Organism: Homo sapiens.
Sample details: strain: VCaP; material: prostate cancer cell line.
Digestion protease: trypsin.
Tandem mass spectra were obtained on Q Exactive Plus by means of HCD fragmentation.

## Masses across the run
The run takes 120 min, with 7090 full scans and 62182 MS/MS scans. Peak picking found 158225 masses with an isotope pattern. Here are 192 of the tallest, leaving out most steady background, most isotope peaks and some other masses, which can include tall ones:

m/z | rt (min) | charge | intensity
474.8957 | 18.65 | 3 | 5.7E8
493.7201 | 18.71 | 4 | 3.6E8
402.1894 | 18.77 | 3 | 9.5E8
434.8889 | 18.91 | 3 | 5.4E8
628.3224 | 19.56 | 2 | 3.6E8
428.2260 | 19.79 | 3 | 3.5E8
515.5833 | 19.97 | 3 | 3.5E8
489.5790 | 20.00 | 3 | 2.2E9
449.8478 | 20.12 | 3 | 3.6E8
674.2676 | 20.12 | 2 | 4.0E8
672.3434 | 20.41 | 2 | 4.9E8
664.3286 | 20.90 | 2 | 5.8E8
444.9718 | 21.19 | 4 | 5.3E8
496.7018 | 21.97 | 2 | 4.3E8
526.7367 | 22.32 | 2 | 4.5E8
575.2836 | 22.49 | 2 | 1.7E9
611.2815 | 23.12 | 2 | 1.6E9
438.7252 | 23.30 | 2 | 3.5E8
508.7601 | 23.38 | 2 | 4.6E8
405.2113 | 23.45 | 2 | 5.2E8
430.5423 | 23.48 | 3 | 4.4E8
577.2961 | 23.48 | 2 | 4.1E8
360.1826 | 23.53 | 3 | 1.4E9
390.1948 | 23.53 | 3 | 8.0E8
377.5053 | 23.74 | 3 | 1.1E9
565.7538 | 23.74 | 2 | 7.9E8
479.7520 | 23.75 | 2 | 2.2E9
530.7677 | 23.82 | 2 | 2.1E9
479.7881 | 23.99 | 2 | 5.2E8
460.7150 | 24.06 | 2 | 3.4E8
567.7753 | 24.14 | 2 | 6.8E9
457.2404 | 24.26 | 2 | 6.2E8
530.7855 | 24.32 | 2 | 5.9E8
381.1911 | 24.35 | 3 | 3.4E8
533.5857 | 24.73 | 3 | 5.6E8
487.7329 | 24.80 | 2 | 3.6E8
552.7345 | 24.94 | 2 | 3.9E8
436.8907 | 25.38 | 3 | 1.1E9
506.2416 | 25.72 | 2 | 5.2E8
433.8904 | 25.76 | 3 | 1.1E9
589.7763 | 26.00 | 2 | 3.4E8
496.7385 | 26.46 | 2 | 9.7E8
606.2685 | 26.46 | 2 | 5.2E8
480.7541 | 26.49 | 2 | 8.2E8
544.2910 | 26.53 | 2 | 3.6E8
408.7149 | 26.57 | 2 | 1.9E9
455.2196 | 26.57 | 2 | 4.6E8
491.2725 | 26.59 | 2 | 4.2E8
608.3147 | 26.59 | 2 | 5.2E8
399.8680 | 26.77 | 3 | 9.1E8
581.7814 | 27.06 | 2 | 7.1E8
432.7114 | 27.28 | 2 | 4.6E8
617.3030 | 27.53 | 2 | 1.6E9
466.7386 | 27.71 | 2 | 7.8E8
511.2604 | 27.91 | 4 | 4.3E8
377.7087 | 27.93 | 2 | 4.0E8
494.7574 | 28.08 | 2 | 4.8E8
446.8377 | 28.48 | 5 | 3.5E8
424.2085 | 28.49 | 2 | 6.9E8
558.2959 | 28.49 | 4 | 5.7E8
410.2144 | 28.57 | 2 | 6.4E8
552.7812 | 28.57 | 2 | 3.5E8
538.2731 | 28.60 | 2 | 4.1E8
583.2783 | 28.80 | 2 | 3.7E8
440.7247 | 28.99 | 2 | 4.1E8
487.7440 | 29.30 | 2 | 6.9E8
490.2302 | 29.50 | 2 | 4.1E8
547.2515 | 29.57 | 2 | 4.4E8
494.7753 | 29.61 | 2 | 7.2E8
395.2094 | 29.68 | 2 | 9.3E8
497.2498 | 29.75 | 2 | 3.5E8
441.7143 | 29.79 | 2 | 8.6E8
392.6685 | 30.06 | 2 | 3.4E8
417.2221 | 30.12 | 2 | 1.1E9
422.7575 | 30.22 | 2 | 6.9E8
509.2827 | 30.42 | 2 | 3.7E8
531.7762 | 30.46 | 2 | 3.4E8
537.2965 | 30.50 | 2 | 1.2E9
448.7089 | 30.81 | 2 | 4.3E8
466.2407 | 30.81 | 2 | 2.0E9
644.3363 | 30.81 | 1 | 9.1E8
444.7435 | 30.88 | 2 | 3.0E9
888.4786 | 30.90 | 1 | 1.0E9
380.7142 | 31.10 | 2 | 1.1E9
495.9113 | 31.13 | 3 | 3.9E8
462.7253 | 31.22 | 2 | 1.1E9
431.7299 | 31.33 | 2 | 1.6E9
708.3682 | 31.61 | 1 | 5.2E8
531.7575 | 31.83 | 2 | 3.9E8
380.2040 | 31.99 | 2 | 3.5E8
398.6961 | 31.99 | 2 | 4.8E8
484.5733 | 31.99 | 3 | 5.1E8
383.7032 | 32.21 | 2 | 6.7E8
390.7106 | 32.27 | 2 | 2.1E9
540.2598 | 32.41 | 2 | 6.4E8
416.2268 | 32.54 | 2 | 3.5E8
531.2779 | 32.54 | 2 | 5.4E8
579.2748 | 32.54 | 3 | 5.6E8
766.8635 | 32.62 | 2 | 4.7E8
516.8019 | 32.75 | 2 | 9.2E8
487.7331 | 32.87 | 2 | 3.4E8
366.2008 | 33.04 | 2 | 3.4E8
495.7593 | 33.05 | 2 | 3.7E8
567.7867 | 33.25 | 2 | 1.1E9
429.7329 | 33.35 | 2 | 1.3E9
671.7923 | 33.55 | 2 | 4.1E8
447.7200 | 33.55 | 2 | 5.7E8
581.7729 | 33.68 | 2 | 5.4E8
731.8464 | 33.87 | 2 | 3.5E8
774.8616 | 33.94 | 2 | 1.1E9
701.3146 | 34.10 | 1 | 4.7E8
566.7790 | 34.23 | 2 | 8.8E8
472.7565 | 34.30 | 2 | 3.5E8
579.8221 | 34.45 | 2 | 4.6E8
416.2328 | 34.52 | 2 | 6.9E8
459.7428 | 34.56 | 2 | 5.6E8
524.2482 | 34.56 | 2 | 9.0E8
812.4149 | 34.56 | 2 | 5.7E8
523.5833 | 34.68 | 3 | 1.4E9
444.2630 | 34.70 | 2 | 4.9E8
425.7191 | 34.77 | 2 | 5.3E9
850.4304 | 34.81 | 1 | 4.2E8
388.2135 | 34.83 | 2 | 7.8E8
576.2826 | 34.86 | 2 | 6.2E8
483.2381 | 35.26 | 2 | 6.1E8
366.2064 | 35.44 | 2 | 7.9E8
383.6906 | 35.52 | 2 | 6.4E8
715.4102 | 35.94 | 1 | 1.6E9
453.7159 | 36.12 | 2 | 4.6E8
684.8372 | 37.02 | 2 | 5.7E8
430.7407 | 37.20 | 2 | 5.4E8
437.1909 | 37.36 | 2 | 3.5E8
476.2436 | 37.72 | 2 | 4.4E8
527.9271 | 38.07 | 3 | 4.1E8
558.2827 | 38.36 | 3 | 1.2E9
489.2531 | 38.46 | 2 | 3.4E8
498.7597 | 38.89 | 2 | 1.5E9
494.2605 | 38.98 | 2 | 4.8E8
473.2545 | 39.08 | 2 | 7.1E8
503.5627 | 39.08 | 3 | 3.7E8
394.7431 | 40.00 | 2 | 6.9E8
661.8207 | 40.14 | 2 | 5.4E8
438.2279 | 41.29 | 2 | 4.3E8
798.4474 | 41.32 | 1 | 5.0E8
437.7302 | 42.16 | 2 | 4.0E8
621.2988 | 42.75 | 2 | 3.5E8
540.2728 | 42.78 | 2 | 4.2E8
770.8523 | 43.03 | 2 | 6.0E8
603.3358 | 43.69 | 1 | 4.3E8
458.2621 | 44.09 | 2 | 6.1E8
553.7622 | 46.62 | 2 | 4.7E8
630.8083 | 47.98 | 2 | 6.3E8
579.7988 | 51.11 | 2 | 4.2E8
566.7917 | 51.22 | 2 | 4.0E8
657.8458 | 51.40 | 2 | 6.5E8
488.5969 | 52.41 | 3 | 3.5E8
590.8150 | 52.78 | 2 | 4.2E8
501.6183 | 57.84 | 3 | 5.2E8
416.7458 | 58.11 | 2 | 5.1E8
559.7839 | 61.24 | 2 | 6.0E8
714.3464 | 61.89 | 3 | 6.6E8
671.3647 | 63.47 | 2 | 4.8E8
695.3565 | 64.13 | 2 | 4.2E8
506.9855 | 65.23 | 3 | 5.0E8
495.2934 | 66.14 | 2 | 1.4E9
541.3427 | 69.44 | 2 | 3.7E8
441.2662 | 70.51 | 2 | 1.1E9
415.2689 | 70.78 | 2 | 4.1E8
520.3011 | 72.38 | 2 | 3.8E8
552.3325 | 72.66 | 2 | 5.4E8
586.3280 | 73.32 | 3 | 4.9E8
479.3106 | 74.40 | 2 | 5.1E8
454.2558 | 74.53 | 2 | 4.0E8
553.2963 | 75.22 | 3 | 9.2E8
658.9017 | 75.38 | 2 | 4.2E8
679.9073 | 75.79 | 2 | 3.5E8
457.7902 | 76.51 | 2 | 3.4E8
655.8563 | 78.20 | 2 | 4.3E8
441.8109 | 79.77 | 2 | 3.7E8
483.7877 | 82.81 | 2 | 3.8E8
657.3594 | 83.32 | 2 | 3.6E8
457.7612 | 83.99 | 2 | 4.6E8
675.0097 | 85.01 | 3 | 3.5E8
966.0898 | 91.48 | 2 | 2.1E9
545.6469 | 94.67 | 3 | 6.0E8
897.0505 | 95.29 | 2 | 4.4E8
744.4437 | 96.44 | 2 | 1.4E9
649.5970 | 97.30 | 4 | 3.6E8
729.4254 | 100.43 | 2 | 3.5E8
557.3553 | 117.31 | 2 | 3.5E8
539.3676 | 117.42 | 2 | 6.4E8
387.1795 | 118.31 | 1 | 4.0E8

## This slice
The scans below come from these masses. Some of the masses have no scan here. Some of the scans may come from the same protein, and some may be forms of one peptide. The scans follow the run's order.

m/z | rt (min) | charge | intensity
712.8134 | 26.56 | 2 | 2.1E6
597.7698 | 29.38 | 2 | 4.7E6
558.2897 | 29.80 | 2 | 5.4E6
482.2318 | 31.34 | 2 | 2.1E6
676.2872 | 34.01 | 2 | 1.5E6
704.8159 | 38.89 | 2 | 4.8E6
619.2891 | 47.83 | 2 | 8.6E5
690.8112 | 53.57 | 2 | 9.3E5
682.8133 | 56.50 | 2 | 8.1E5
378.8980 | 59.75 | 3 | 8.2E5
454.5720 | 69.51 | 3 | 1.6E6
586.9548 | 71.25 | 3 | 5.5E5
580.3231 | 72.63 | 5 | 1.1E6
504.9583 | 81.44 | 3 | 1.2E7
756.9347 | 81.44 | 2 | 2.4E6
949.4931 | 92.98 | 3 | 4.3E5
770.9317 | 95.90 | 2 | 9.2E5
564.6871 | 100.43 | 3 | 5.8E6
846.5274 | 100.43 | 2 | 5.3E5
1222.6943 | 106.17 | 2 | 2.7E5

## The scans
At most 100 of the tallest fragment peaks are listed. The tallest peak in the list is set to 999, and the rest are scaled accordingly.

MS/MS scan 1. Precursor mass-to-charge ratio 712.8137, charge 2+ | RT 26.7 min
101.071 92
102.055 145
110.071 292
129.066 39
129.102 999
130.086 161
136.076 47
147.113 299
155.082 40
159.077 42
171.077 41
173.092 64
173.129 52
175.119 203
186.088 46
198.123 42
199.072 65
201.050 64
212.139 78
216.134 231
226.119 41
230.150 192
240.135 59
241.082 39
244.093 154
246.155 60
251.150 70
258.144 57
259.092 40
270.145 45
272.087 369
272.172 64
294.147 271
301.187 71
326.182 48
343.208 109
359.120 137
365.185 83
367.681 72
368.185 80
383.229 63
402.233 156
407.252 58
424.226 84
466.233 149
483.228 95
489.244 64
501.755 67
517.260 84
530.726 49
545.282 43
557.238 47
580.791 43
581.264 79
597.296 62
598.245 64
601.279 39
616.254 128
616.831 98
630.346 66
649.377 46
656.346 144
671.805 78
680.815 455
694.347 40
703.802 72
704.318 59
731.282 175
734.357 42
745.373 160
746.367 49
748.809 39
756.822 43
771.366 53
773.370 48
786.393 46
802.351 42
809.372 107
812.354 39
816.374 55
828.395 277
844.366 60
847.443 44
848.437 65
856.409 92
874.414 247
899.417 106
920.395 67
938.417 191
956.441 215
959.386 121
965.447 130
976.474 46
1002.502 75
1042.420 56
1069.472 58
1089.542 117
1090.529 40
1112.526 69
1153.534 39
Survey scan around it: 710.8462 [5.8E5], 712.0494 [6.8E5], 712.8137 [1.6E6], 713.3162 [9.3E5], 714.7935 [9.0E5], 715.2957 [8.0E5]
Peptide matches:
#1 [+27.9949]-GDASKEDIDTAM[+15.9949]K [90%]
Protein: Hydroxyacyl-coenzyme A dehydrogenase, mitochondrial (HADH, Q16836)
Peak identities:
102.055 → imm E
129.102 → y1-H2O
130.086 → y1-NH3
147.113 → y1
201.050 → b2
230.150 → y2-CH4SO
244.093 → a3
272.087 → b3
294.147 → y2
301.187 → y3-CH4SO
359.120 → b4
365.185 → y3
402.233 → y4-CH4SO
466.233 → y4
517.260 → y5-CH4SO
530.726 → b10²⁺
557.238 → b11-H2O²⁺
581.264 → y5
598.245 → b6-H2O
616.254 → b6
630.346 → y6-CH4SO
680.815 → prec-CH4SO²⁺
694.347 → y6
703.802 → prec-H2O²⁺
731.282 → b7
745.373 → y7-CH4SO
809.372 → y7
816.374 → a8
844.366 → b8
874.414 → y8-CH4SO
920.395 → y8-H2O
938.417 → y8
959.386 → b9
1042.420 → b10-H2O
1089.542 → y10-CH4SO
1153.534 → y10

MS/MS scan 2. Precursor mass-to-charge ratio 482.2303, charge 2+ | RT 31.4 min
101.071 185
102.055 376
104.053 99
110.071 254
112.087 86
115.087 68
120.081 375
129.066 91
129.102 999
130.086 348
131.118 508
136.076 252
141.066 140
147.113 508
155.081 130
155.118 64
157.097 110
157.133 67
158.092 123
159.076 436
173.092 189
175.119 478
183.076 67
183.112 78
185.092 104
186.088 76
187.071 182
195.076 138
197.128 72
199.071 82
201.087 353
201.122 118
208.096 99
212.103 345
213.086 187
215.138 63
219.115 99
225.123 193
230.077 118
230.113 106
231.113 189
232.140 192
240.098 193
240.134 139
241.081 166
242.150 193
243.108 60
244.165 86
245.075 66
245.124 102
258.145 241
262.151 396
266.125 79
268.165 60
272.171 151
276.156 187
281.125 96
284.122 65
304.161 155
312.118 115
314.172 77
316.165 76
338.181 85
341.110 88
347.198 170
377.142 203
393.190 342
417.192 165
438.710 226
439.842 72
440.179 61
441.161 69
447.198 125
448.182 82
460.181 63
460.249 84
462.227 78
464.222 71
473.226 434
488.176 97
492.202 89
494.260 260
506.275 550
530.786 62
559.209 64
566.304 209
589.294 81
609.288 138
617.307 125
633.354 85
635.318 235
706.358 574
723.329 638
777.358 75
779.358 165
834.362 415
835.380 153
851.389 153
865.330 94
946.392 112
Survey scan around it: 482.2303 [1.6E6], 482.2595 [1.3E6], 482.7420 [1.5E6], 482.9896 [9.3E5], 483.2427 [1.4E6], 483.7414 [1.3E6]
Peptide matches:
#1 QEAELMSR [99%]
Protein: Multiple PDZ domain protein (MPDZ, O75970)
Peak identities:
101.071 → a1
102.055 → imm E
104.053 → imm M
112.087 → imm R-NH3
158.092 → y1-NH3
175.119 → y1
230.113 → a2
240.098 → b2-H2O
241.081 → b2-NH3
245.124 → y2-NH3
262.151 → y2
312.118 → b3-NH3
314.172 → int. AEL
393.190 → y3
440.179 → b4-H2O
441.161 → b4-NH3
473.226 → prec-H2O²⁺
506.275 → y4
617.307 → y5-H2O
635.318 → y5
706.358 → y6

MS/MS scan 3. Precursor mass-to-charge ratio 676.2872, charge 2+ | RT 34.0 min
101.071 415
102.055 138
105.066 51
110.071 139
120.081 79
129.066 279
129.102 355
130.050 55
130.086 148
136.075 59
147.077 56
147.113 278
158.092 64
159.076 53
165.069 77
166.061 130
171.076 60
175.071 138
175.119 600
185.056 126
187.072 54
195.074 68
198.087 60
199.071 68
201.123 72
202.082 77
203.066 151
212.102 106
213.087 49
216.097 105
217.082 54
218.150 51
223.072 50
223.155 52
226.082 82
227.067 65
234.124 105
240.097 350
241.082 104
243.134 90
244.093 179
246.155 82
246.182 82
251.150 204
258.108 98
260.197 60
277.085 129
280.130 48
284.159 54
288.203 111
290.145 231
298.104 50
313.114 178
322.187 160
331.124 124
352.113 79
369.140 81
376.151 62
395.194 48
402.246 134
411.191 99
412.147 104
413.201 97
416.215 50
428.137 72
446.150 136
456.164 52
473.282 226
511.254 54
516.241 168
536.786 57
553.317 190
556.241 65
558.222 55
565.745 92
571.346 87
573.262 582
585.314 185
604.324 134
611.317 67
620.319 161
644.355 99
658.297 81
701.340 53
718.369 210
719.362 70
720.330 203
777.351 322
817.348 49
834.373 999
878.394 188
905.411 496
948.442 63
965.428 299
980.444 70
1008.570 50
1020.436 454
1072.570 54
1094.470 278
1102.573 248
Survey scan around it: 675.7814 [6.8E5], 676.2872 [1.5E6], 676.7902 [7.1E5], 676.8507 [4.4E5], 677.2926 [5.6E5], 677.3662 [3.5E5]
Peptide matches:
#1 EQESC[+57.0215]NMANIR [90%]
Protein: U3 small nucleolar RNA-associated protein 6 homolog (UTP6, Q9NYH9)
Peak identities:
101.071 → imm Q
102.055 → a1
158.092 → y1-NH3
175.119 → y1
240.097 → b2-H2O
241.082 → b2-NH3
258.108 → b2
288.203 → y2
369.140 → b3-H2O
402.246 → y3
473.282 → y4
604.324 → y5
701.340 → y6-NH3
718.369 → y6
878.394 → y7
965.428 → y8
1094.470 → y9
Probable second peptide in the scan: DSQDAGGFGPEDR (2+, m/z 675.78): b2 203.066, y2 290.145, b3 331.124, b4 446.150, y4 516.241, y5 573.262, y6 720.330, y7 777.351, y8 834.373, y9 905.411, y10 1020.436

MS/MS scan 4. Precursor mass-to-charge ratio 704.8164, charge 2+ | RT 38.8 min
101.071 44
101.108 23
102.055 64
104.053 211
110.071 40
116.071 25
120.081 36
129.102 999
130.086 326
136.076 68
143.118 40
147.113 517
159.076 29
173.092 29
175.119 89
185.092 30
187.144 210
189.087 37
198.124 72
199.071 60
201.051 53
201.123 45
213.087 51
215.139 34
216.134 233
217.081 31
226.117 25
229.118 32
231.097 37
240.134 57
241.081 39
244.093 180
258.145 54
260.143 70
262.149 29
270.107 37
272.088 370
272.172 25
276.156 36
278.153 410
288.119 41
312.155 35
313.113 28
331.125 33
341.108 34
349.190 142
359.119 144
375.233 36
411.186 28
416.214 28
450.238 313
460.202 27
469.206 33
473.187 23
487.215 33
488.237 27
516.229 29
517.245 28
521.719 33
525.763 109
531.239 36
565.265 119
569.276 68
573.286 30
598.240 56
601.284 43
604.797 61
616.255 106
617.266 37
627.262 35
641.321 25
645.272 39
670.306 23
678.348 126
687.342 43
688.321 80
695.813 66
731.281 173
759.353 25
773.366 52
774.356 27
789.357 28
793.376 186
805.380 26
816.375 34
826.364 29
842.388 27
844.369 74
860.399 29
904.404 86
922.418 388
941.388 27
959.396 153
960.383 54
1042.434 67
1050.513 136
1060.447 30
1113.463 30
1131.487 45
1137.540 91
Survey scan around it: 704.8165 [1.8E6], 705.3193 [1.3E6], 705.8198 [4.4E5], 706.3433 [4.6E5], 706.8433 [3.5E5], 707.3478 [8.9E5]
Against scan 1, the neutral mass is about 15.99 Da lighter. The peaks in common include scan 1's b2, b3, b4, b6, b7, b8, b9 and y1. Shifted by that mass: that scan's y2 to 278.153, y3 to 349.190, y4 to 450.238, y5 to 565.265, y6 to 678.348.
Peptide matches:
#1 [+27.9949]-GDASKEDIDTAMK [90%]
Protein: Hydroxyacyl-coenzyme A dehydrogenase, mitochondrial (HADH, Q16836)
Peak identities:
101.108 → imm K
102.055 → imm E
104.053 → imm M
129.102 → y1-H2O
130.086 → y1-NH3
147.113 → y1
159.076 → int. AS
173.092 → int. TA
189.087 → int. DT-CO
198.124 → int. SK-H2O
199.071 → int. DT-H2O
201.051 → b2
201.123 → int. DI-CO
216.134 → int. SK
217.081 → int. DT
229.118 → int. DI
240.134 → int. KE-H2O
244.093 → a3
258.145 → int. KE
260.143 → y2-H2O
270.107 → int. DTA-H2O
272.088 → b3
278.153 → y2
288.119 → int. DTA
331.125 → a4
341.108 → b4-H2O
349.190 → y3
359.119 → b4
416.214 → int. ASKE
450.238 → y4
460.202 → int. SKED
469.206 → b5-H2O
473.187 → int. EDID
487.215 → b5
517.245 → y9-NH3²⁺
521.719 → b10-H2O²⁺
525.763 → y9²⁺
565.265 → y5
569.276 → y10²⁺
604.797 → y11²⁺
616.255 → b6
678.348 → y6
695.813 → prec-H2O²⁺
731.281 → b7
793.376 → y7
816.375 → a8
826.364 → b8-H2O
844.369 → b8
904.404 → y8-H2O
922.418 → y8
941.388 → b9-H2O
959.396 → b9
1042.434 → b10-H2O
1050.513 → y9
1060.447 → b10
1113.463 → b11-H2O
1131.487 → b11
1137.540 → y10

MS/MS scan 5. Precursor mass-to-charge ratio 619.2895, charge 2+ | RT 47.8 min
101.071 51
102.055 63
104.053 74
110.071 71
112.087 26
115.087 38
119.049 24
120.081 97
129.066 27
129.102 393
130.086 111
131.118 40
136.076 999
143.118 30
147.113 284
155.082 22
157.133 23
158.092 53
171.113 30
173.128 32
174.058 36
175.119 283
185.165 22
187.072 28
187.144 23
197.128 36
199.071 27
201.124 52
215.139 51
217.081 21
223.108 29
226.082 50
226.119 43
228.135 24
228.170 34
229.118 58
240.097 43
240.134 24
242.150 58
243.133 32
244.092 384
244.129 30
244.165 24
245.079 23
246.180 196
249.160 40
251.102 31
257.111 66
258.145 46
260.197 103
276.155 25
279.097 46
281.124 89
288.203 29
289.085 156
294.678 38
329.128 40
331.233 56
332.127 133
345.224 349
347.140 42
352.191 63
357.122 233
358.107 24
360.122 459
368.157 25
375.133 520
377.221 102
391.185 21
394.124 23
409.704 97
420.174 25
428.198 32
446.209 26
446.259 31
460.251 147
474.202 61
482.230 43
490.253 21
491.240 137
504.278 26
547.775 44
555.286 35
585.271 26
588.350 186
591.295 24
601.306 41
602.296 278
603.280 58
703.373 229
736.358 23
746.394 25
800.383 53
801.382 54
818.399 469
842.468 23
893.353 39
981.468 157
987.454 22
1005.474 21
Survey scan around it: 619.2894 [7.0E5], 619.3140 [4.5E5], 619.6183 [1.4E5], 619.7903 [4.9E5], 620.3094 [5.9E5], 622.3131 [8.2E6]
Peptide matches:
#1 [+27.9949]-DLYDDKDGLR [85%]
Protein: Splicing factor 3A subunit 3 (SF3A3, Q12874)
Peak identities:
112.087 → imm R-NH3
136.076 → imm Y
158.092 → y1-NH3
175.119 → y1
229.118 → a2
257.111 → b2
288.203 → y2
294.678 → y5²⁺
345.224 → y3
352.191 → y6²⁺
394.124 → int. YDD
409.704 → y7²⁺
420.174 → b3
460.251 → y4
482.230 → y8-H2O²⁺
491.240 → y8²⁺
547.775 → y9²⁺
588.350 → y5
703.373 → y6
800.383 → y7-H2O
801.382 → y7-NH3
818.399 → y7
893.353 → b7
981.468 → y8

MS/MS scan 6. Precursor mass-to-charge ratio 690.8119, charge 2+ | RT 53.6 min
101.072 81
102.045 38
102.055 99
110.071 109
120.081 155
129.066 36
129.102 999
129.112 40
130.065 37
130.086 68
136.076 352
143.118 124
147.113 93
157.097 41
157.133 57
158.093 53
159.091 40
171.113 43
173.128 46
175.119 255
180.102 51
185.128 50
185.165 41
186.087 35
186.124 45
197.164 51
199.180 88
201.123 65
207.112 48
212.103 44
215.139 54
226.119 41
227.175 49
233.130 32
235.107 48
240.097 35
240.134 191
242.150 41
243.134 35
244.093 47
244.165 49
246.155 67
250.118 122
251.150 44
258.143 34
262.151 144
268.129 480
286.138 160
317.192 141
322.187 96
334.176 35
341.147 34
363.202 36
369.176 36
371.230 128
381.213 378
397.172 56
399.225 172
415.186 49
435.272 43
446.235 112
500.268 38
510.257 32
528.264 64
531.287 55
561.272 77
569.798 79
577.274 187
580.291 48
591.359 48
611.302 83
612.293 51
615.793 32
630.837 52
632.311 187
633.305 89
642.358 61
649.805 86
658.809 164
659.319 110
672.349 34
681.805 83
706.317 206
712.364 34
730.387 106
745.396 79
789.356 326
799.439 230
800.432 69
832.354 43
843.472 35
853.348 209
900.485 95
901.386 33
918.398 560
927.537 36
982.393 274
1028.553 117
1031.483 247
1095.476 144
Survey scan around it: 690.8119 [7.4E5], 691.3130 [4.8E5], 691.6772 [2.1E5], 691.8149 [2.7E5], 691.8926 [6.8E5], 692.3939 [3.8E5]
Peptide matches:
#1 [+27.9949]-EKLEM[+15.9949]EMEAAR [85%]
Protein: Non-POU domain-containing octamer-binding protein (NONO, Q15233)
Peak identities:
102.055 → imm E
129.112 → imm R
158.093 → y1-NH3
175.119 → y1
246.155 → y2
258.143 → a2
268.129 → b2-H2O
286.138 → b2
317.192 → y3
371.230 → a3
381.213 → b3-H2O
399.225 → b3
446.235 → y4
500.268 → a4
510.257 → b4-H2O
528.264 → b4
577.274 → y5
580.291 → y10-CH4SO²⁺
611.302 → b5-CH4SO
612.293 → y10²⁺
658.809 → prec-CH4SO²⁺
681.805 → prec-H2O²⁺
706.317 → y6
789.356 → y7-CH4SO
853.348 → y7
918.398 → y8-CH4SO
982.393 → y8
1031.483 → y9-CH4SO
1095.476 → y9

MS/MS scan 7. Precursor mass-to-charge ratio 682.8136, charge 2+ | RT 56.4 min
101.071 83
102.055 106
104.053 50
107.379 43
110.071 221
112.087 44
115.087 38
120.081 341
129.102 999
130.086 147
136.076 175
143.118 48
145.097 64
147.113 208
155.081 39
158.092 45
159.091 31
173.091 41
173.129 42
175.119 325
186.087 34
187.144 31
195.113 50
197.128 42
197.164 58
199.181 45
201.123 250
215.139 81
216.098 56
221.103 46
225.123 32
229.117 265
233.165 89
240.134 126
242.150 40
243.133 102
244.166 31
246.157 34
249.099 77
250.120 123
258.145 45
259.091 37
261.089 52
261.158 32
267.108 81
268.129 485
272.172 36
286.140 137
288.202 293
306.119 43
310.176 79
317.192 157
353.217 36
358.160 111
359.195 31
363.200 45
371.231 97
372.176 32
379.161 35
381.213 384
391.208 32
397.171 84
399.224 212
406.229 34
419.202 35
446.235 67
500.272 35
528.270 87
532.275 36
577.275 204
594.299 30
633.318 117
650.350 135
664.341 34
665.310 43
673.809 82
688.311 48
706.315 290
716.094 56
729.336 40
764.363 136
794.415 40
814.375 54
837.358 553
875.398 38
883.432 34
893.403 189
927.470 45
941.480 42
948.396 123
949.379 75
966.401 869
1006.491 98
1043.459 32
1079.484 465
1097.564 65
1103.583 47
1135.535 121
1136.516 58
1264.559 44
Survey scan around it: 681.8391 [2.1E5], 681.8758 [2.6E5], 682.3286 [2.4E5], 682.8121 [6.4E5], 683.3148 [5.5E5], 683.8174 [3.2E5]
Relative to scan 6, the neutral mass is about 16.00 Da lighter. Recurring here: that scan's b3, b4, y1, y2, y3, y4, y5 and y6. Moved by the same mass: scan 6's y7 to 837.358, y8 to 966.401, y9 to 1079.484.
Peptide matches:
#1 [+27.9949]-EKLEMEMEAAR [60%]
#2 EK[+27.9949]LEMEMEAAR [25%]
Localization is not certain.
Protein: Non-POU domain-containing octamer-binding protein (NONO, Q15233)
Peak identities for the first candidate:
102.055 → imm E
104.053 → imm M
112.087 → imm R-NH3
158.092 → y1-NH3
175.119 → y1
215.139 → int. LE-CO
225.123 → int. LE-H2O
243.133 → int. LE
246.157 → y2
258.145 → a2
261.089 → int. EM
268.129 → b2-H2O
286.140 → b2
317.192 → y3
371.231 → a3
381.213 → b3-H2O
399.224 → b3
446.235 → y4
500.272 → a4
528.270 → b4
577.275 → y5
673.809 → prec-H2O²⁺
688.311 → y6-H2O
706.315 → y6
837.358 → y7
948.396 → y8-H2O
949.379 → y8-NH3
966.401 → y8
1079.484 → y9

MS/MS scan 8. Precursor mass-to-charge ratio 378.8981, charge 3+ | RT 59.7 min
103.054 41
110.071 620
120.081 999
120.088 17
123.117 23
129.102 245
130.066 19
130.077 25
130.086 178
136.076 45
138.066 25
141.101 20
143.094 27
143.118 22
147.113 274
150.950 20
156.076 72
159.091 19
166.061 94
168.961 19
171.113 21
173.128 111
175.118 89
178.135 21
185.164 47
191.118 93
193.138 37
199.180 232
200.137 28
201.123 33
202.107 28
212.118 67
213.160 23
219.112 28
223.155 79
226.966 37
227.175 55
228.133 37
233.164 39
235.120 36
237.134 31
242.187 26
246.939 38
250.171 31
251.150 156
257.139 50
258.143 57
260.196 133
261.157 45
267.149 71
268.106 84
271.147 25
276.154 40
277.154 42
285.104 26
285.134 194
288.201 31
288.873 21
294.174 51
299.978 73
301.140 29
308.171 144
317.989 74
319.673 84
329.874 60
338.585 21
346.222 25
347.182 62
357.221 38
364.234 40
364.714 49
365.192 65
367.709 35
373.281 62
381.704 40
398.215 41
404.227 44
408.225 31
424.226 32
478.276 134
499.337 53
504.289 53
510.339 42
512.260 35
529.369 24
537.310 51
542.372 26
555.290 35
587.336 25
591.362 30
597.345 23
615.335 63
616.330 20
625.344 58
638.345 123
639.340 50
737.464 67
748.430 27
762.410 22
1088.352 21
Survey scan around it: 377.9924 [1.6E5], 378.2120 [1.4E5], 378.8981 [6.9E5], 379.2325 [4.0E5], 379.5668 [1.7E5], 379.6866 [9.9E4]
Peptide matches:
#1 FHINIHILK [99%]
Protein: TNF receptor-associated factor 6 (TRAF6, Q9Y4K3)
Peak identities:
110.071 → imm H
120.081 → imm F
129.102 → y1-H2O
130.086 → y1-NH3
147.113 → y1
242.187 → y2-H2O
257.139 → a2
260.196 → y2
285.134 → b2
329.874 → y8³⁺
364.234 → int. IHI
365.192 → int. HIN
373.281 → y3
381.704 → b6²⁺
398.215 → b3
478.276 → int. HINI
510.339 → y4
512.260 → b4
597.345 → a5
625.344 → b5
737.464 → y6
762.410 → b6

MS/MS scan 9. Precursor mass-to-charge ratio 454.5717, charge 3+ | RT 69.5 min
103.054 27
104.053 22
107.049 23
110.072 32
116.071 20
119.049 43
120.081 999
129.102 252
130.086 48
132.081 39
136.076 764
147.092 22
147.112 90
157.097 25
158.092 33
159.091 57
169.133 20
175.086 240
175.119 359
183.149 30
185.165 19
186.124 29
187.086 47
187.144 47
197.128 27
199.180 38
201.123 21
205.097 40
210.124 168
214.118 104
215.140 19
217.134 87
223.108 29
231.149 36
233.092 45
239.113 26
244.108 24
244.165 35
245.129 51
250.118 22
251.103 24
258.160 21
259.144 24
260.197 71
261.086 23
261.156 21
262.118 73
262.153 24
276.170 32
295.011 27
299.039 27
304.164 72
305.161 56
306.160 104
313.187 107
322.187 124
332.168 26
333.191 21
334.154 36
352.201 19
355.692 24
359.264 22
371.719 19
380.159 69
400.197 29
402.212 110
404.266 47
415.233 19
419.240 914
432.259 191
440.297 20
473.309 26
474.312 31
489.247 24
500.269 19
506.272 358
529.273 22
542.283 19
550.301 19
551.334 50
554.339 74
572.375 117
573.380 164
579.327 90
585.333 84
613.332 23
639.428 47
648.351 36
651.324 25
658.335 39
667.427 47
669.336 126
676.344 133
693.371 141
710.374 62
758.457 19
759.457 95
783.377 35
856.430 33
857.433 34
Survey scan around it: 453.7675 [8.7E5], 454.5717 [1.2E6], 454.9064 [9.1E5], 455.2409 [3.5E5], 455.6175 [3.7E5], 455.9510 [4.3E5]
Peptide matches:
#1 KFGVFNYSPFR [99%]
Protein: MYND-type zinc finger-containing chromatin reader ZMYND8 (ZMYND8, Q9ULU4)
Peak identities:
120.081 → imm F
129.102 → int. GV-CO
136.076 → imm Y
157.097 → int. GV
158.092 → y1-NH3
175.119 → y1
205.097 → int. FG
210.124 → y3²⁺
223.108 → int. YS-CO
233.092 → int. YS-H2O
245.129 → y4-NH3²⁺
251.103 → int. YS
258.160 → b2-H2O
259.144 → b2-NH3
262.118 → int. FN
276.170 → b2
304.164 → int. FGV
305.161 → y2-NH3
322.187 → y2
333.191 → b3
402.212 → y3-NH3
404.266 → a4
415.233 → b4-NH3
419.240 → y3
432.259 → b4
489.247 → y4-NH3
506.272 → y4
551.334 → a5
579.327 → b5
651.324 → y5-H2O
669.336 → y5
676.344 → b6-NH3
693.371 → b6
783.377 → y6
856.430 → b7
857.433 → b7 M+1

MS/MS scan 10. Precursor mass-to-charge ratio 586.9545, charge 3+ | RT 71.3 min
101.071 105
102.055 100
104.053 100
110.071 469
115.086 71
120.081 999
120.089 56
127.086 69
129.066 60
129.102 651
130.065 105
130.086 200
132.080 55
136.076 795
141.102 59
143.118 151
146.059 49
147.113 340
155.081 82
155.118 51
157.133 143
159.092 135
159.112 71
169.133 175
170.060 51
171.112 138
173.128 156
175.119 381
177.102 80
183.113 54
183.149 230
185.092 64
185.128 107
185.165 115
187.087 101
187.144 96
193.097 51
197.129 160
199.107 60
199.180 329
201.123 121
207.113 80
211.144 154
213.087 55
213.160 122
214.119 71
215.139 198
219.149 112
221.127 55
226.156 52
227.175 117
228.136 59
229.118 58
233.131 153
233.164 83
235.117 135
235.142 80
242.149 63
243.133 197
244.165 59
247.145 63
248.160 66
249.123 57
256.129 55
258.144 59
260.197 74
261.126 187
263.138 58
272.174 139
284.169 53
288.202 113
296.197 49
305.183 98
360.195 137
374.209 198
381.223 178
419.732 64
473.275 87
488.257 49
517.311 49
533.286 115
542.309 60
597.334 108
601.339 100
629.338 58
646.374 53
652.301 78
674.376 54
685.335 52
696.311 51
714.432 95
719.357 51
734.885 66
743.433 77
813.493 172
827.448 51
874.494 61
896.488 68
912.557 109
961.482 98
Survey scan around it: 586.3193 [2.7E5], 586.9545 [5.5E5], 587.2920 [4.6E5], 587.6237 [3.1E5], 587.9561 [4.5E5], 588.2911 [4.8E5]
Peptide matches: no reliable match

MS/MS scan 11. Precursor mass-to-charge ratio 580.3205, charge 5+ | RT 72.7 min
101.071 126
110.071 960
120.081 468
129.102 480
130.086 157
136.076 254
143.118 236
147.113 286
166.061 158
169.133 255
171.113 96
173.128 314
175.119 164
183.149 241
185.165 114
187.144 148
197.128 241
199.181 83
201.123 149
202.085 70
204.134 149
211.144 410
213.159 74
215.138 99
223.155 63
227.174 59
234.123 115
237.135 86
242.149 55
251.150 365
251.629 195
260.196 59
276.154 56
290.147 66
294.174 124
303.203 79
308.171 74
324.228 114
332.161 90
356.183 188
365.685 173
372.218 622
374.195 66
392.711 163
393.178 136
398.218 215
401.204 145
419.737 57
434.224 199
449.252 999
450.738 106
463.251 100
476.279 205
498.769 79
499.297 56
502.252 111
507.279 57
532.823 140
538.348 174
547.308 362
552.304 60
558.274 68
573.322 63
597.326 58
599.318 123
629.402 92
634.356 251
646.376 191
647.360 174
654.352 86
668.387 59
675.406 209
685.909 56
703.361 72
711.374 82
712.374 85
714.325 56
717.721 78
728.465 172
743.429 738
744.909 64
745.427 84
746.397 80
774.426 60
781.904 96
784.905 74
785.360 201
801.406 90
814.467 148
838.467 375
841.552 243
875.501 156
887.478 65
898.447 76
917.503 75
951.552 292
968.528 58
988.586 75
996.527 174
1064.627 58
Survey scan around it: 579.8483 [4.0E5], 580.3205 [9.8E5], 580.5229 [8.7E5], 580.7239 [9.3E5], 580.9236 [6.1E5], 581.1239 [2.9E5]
Peptide matches:
#1 HVHQIDAVLLSHPDPLHLGALPYAVGK [99%]
Protein: Cleavage and polyadenylation specificity factor subunit 2 (CPSF2, Q9P2I0)
Peak identities:
101.071 → imm Q
110.071 → imm H
129.102 → y1-H2O
130.086 → y1-NH3
136.076 → imm Y
147.113 → y1
204.134 → y2
237.135 → b2
242.149 → int. LGA
251.629 → b4²⁺
303.203 → y3
308.171 → b5²⁺
332.161 → int. PYA
356.183 → b3-H2O
365.685 → b6²⁺
374.195 → b3
401.204 → b7²⁺
450.738 → b8²⁺
498.769 → b9-NH3²⁺
502.252 → b4
507.279 → b9²⁺
597.326 → b5-H2O
634.356 → y6
668.387 → y13²⁺
717.721 → b20³⁺
774.426 → y15²⁺
781.904 → b14²⁺
801.406 → b7
875.501 → y9
988.586 → y10
996.527 → b9-NH3

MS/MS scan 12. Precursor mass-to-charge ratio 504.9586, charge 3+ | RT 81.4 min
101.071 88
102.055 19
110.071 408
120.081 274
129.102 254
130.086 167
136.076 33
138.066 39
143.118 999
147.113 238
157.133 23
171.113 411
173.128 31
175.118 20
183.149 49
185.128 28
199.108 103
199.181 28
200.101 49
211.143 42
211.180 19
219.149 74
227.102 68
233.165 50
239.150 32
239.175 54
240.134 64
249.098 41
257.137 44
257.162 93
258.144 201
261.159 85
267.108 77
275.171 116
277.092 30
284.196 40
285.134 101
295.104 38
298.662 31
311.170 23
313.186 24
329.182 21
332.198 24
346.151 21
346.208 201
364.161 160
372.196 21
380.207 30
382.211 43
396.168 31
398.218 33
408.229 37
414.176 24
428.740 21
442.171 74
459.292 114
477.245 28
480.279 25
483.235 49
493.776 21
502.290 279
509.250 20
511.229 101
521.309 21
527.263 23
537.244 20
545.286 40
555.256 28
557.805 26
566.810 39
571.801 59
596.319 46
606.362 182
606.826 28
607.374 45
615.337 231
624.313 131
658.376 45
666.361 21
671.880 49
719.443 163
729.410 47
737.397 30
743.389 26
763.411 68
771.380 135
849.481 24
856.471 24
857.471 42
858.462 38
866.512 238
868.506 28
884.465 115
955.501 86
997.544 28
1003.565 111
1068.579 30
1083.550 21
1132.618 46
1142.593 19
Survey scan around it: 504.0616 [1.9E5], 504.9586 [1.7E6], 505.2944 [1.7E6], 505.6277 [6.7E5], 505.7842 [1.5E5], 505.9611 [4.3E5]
Peptide matches:
#1 GLLPEHFLFLAQK [99%]
Protein: Signal transducer and activator of transcription 6 (STAT6, P42226)
Peak identities:
101.071 → imm Q
102.055 → imm E
110.071 → imm H
120.081 → imm F
129.102 → y1-H2O
130.086 → y1-NH3
143.118 → a2
147.113 → y1
157.133 → int. LA-CO
171.113 → b2
183.149 → int. LP-CO
185.128 → int. LA
199.108 → int. PE-CO
200.101 → int. AQ
211.143 → int. LP
227.102 → int. PE
233.165 → int. FL-CO
249.098 → int. EH-H2O
257.137 → int. HF-CO
257.162 → y2-H2O
258.144 → y2-NH3
261.159 → int. FL
267.108 → int. EH
275.171 → y2
284.196 → b3
285.134 → int. HF
313.186 → int. LAQ
329.182 → y3-NH3
332.198 → int. FLA
346.151 → int. PEH-H2O
346.208 → y3
364.161 → int. PEH
396.168 → int. EHF-H2O
398.218 → int. HFL
408.229 → int. FLF
414.176 → int. EHF
459.292 → y4
477.245 → int. LPEH
493.776 → y8-NH3²⁺
502.290 → y8²⁺
511.229 → int. PEHF
521.309 → int. FLFL
527.263 → int. EHFL
545.286 → int. HFLF
557.805 → y9-H2O²⁺
566.810 → y9²⁺
606.362 → y5
606.826 → y10-NH3²⁺
615.337 → y10²⁺
624.313 → int. PEHFL
671.880 → y11²⁺
719.443 → y6
771.380 → int. PEHFLF
849.481 → y7-NH3
866.512 → y7
1003.565 → y8
1132.618 → y9

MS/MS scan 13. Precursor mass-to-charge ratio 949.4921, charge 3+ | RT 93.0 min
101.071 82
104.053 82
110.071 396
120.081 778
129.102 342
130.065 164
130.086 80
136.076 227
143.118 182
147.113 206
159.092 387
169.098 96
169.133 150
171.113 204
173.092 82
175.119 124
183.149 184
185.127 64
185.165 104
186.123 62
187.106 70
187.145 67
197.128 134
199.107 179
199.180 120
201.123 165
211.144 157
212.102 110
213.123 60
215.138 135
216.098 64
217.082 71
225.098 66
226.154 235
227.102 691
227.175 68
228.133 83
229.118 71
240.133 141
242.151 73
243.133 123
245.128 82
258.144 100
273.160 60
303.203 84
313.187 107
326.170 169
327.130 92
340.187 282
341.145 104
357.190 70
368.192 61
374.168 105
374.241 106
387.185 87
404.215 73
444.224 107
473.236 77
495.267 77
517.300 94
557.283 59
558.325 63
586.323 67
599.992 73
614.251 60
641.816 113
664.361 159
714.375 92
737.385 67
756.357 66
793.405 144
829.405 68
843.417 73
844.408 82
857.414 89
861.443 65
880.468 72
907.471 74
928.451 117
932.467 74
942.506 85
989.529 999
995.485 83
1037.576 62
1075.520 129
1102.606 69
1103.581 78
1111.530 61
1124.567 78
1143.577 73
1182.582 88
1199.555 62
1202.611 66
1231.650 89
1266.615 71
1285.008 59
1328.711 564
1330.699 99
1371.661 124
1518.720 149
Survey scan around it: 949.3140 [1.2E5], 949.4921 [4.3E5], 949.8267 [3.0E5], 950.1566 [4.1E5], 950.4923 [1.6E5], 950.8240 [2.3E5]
Peptide matches:
#1 LGWSPKPGGDFGTAFPEIPVEFLQEK [90%]
Protein: Huntingtin (HTT, P42858)
Peak identities:
101.071 → imm Q
120.081 → imm F
129.102 → y1-H2O
130.086 → y1-NH3
143.118 → a2
147.113 → y1
159.092 → imm W
171.113 → b2
212.102 → int. PGG
258.144 → y2-H2O
313.187 → int. SPK
326.170 → int. PVE
327.130 → int. PGGD
340.187 → int. PEI
357.190 → b3
374.168 → int. FPE
387.185 → y3-NH3
404.215 → y3
444.224 → b4
473.236 → int. PVEF
495.267 → y8²⁺
517.300 → y4
586.323 → int. PVEFL
641.816 → b13-H2O²⁺
664.361 → y5
714.375 → int. PVEFLQ
793.405 → y6
880.468 → b9
989.529 → y8
995.485 → b10
1102.606 → y9
1124.567 → b11-H2O
1231.650 → y10
1328.711 → y11
1371.661 → b14
1518.720 → b15

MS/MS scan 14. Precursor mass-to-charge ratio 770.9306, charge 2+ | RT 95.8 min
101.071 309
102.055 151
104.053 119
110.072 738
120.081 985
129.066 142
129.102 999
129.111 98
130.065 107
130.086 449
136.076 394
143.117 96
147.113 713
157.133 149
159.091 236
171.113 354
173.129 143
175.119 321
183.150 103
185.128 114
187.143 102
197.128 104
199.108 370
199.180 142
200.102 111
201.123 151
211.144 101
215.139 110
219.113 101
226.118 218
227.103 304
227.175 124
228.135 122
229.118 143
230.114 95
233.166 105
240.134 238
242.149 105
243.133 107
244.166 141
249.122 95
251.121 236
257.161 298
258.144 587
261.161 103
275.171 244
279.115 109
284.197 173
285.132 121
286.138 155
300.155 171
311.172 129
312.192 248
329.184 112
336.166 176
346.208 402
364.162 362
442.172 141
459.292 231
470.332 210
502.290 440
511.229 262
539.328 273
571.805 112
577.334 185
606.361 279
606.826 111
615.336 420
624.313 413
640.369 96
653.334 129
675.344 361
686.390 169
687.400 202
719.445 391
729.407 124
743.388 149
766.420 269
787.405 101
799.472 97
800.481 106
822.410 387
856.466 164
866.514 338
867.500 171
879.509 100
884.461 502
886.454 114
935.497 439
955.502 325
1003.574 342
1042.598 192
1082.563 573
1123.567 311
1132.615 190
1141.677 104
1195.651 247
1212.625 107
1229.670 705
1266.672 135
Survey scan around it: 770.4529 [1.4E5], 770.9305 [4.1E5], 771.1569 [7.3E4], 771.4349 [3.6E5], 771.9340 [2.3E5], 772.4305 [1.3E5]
Compared with scan 12, this peptide measures about 27.99 Da heavier. The peaks in common include scan 12's y4, y5, y6, y7, y8, y8²⁺, y9 and y10²⁺. Shifted by that mass: that scan's b2 to 199.108, b3 to 312.192.
Peptide matches:
#1 [+27.9949]-GLLPEHFLFLAQK [85%]
Protein: Signal transducer and activator of transcription 6 (STAT6, P42226)
Peak identities:
101.071 → imm Q
102.055 → imm E
110.072 → imm H
120.081 → imm F
129.102 → y1-H2O
130.086 → y1-NH3
147.113 → y1
157.133 → int. LA-CO
171.113 → a2
183.150 → int. LP-CO
185.128 → int. LA
199.108 → b2
199.180 → int. LL-CO
200.102 → int. AQ
211.144 → int. LP
227.103 → int. PE
227.175 → int. LL
233.166 → int. FL-CO
257.161 → y2-H2O
258.144 → y2-NH3
261.161 → int. FL
275.171 → y2
284.197 → a3
285.132 → int. HF
312.192 → b3
329.184 → y3-NH3
346.208 → y3
364.162 → int. PEH
459.292 → y4
502.290 → y8²⁺
511.229 → int. PEHF
606.361 → y5
606.826 → y10-NH3²⁺
615.336 → y10²⁺
624.313 → int. PEHFL
675.344 → b6
719.445 → y6
822.410 → b7
866.514 → y7
935.497 → b8
1003.574 → y8
1082.563 → b9
1132.615 → y9
1195.651 → b10
1229.670 → y10

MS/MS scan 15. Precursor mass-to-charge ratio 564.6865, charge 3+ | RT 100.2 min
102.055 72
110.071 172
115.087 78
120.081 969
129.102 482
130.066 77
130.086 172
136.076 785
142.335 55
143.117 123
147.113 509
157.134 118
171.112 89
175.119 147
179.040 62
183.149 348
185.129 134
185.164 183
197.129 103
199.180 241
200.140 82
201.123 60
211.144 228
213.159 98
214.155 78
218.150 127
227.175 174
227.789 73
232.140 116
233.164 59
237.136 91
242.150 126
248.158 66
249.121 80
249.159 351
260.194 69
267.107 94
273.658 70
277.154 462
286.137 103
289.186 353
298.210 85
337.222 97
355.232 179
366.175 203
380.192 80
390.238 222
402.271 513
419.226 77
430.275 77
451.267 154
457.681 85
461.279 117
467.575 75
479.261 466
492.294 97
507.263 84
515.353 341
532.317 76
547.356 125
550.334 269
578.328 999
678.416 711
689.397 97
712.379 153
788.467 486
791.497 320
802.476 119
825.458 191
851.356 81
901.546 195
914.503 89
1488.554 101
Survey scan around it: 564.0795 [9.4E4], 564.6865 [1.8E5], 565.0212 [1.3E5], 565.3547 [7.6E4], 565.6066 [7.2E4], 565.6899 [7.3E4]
Peptide matches:
#1 VLEHVPLLLYILAAK [99%]
Protein: Small integral membrane protein 11 (SMIM11, P58511)
Peak identities:
102.055 → imm E
110.071 → imm H
129.102 → y1-H2O
130.086 → y1-NH3
136.076 → imm Y
147.113 → y1
157.134 → int. LA-CO
183.149 → int. PL-CO
185.129 → int. LA
185.164 → a2
197.129 → int. VP
199.180 → int. LL-CO
200.140 → y2-H2O
201.123 → y2-NH3
211.144 → int. PL
213.159 → b2
218.150 → y2
227.175 → int. LL
237.136 → int. HV
249.159 → int. LY-CO
267.107 → int. EH
277.154 → int. LY
289.186 → y3
298.210 → int. ILA
366.175 → int. EHV
380.192 → int. LEH
390.238 → int. LLY
402.271 → y4
451.267 → a4
479.261 → b4
515.353 → y5
550.334 → a5
578.328 → b5
678.416 → y6
788.467 → b7
791.497 → y7
901.546 → b8

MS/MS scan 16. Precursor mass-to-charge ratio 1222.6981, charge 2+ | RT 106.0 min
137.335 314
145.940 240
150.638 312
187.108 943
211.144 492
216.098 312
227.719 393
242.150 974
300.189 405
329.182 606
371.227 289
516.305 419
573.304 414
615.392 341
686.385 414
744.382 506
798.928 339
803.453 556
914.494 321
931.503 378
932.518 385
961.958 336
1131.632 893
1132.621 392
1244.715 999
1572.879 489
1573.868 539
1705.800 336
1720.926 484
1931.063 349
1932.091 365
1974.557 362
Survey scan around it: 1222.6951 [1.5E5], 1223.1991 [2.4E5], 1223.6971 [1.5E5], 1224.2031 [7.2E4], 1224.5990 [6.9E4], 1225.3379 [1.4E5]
Peptide matches:
#1 SVLQSPLFSQILSLQTSVQQLK [90%]
Protein: Multiple PDZ domain protein (MPDZ, O75970)
Peak identities:
187.108 → b2
211.144 → int. PL
216.098 → int. QS
242.150 → int. LQ
300.189 → b3
329.182 → int. LQS
371.227 → y3-NH3
516.305 → y4
615.392 → y5
686.385 → int. PLFSQI
803.453 → y7
914.494 → y8-NH3
931.503 → y8
1131.632 → y10
1244.715 → y11
1572.879 → y14

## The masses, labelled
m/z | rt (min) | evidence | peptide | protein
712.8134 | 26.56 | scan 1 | [+27.9949]-GDASKEDIDTAM[+15.9949]K | HADH
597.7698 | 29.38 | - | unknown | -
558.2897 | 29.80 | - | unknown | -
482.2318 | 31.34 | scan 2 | QEAELMSR | MPDZ
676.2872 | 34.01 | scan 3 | EQESC[+57.0215]NMANIR | UTP6
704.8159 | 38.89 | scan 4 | [+27.9949]-GDASKEDIDTAMK | HADH
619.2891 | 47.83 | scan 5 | [+27.9949]-DLYDDKDGLR | SF3A3
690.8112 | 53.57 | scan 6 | [+27.9949]-EKLEM[+15.9949]EMEAAR | NONO
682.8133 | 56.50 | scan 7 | [+27.9949]-EKLEMEMEAAR (site uncertain) | NONO
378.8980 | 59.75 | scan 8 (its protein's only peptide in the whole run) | FHINIHILK | TRAF6 (rests on one peptide)
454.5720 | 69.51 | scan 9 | KFGVFNYSPFR | ZMYND8
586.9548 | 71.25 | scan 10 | unknown | -
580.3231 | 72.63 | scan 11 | HVHQIDAVLLSHPDPLHLGALPYAVGK | CPSF2
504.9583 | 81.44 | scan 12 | GLLPEHFLFLAQK | STAT6
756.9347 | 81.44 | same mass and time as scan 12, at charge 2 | GLLPEHFLFLAQK | STAT6
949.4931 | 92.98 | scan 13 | LGWSPKPGGDFGTAFPEIPVEFLQEK | HTT
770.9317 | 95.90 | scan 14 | [+27.9949]-GLLPEHFLFLAQK | STAT6
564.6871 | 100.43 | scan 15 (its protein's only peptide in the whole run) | VLEHVPLLLYILAAK | SMIM11 (rests on one peptide)
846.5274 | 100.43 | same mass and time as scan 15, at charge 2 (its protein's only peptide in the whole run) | VLEHVPLLLYILAAK | SMIM11 (rests on one peptide)
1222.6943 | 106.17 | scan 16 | SVLQSPLFSQILSLQTSVQQLK | MPDZ

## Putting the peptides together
- Scans 2 and 16: 2 peptides of Multiple PDZ domain protein (MPDZ, O75970). These scans cover residues 38-59 and 466-473 of its 2070 residues.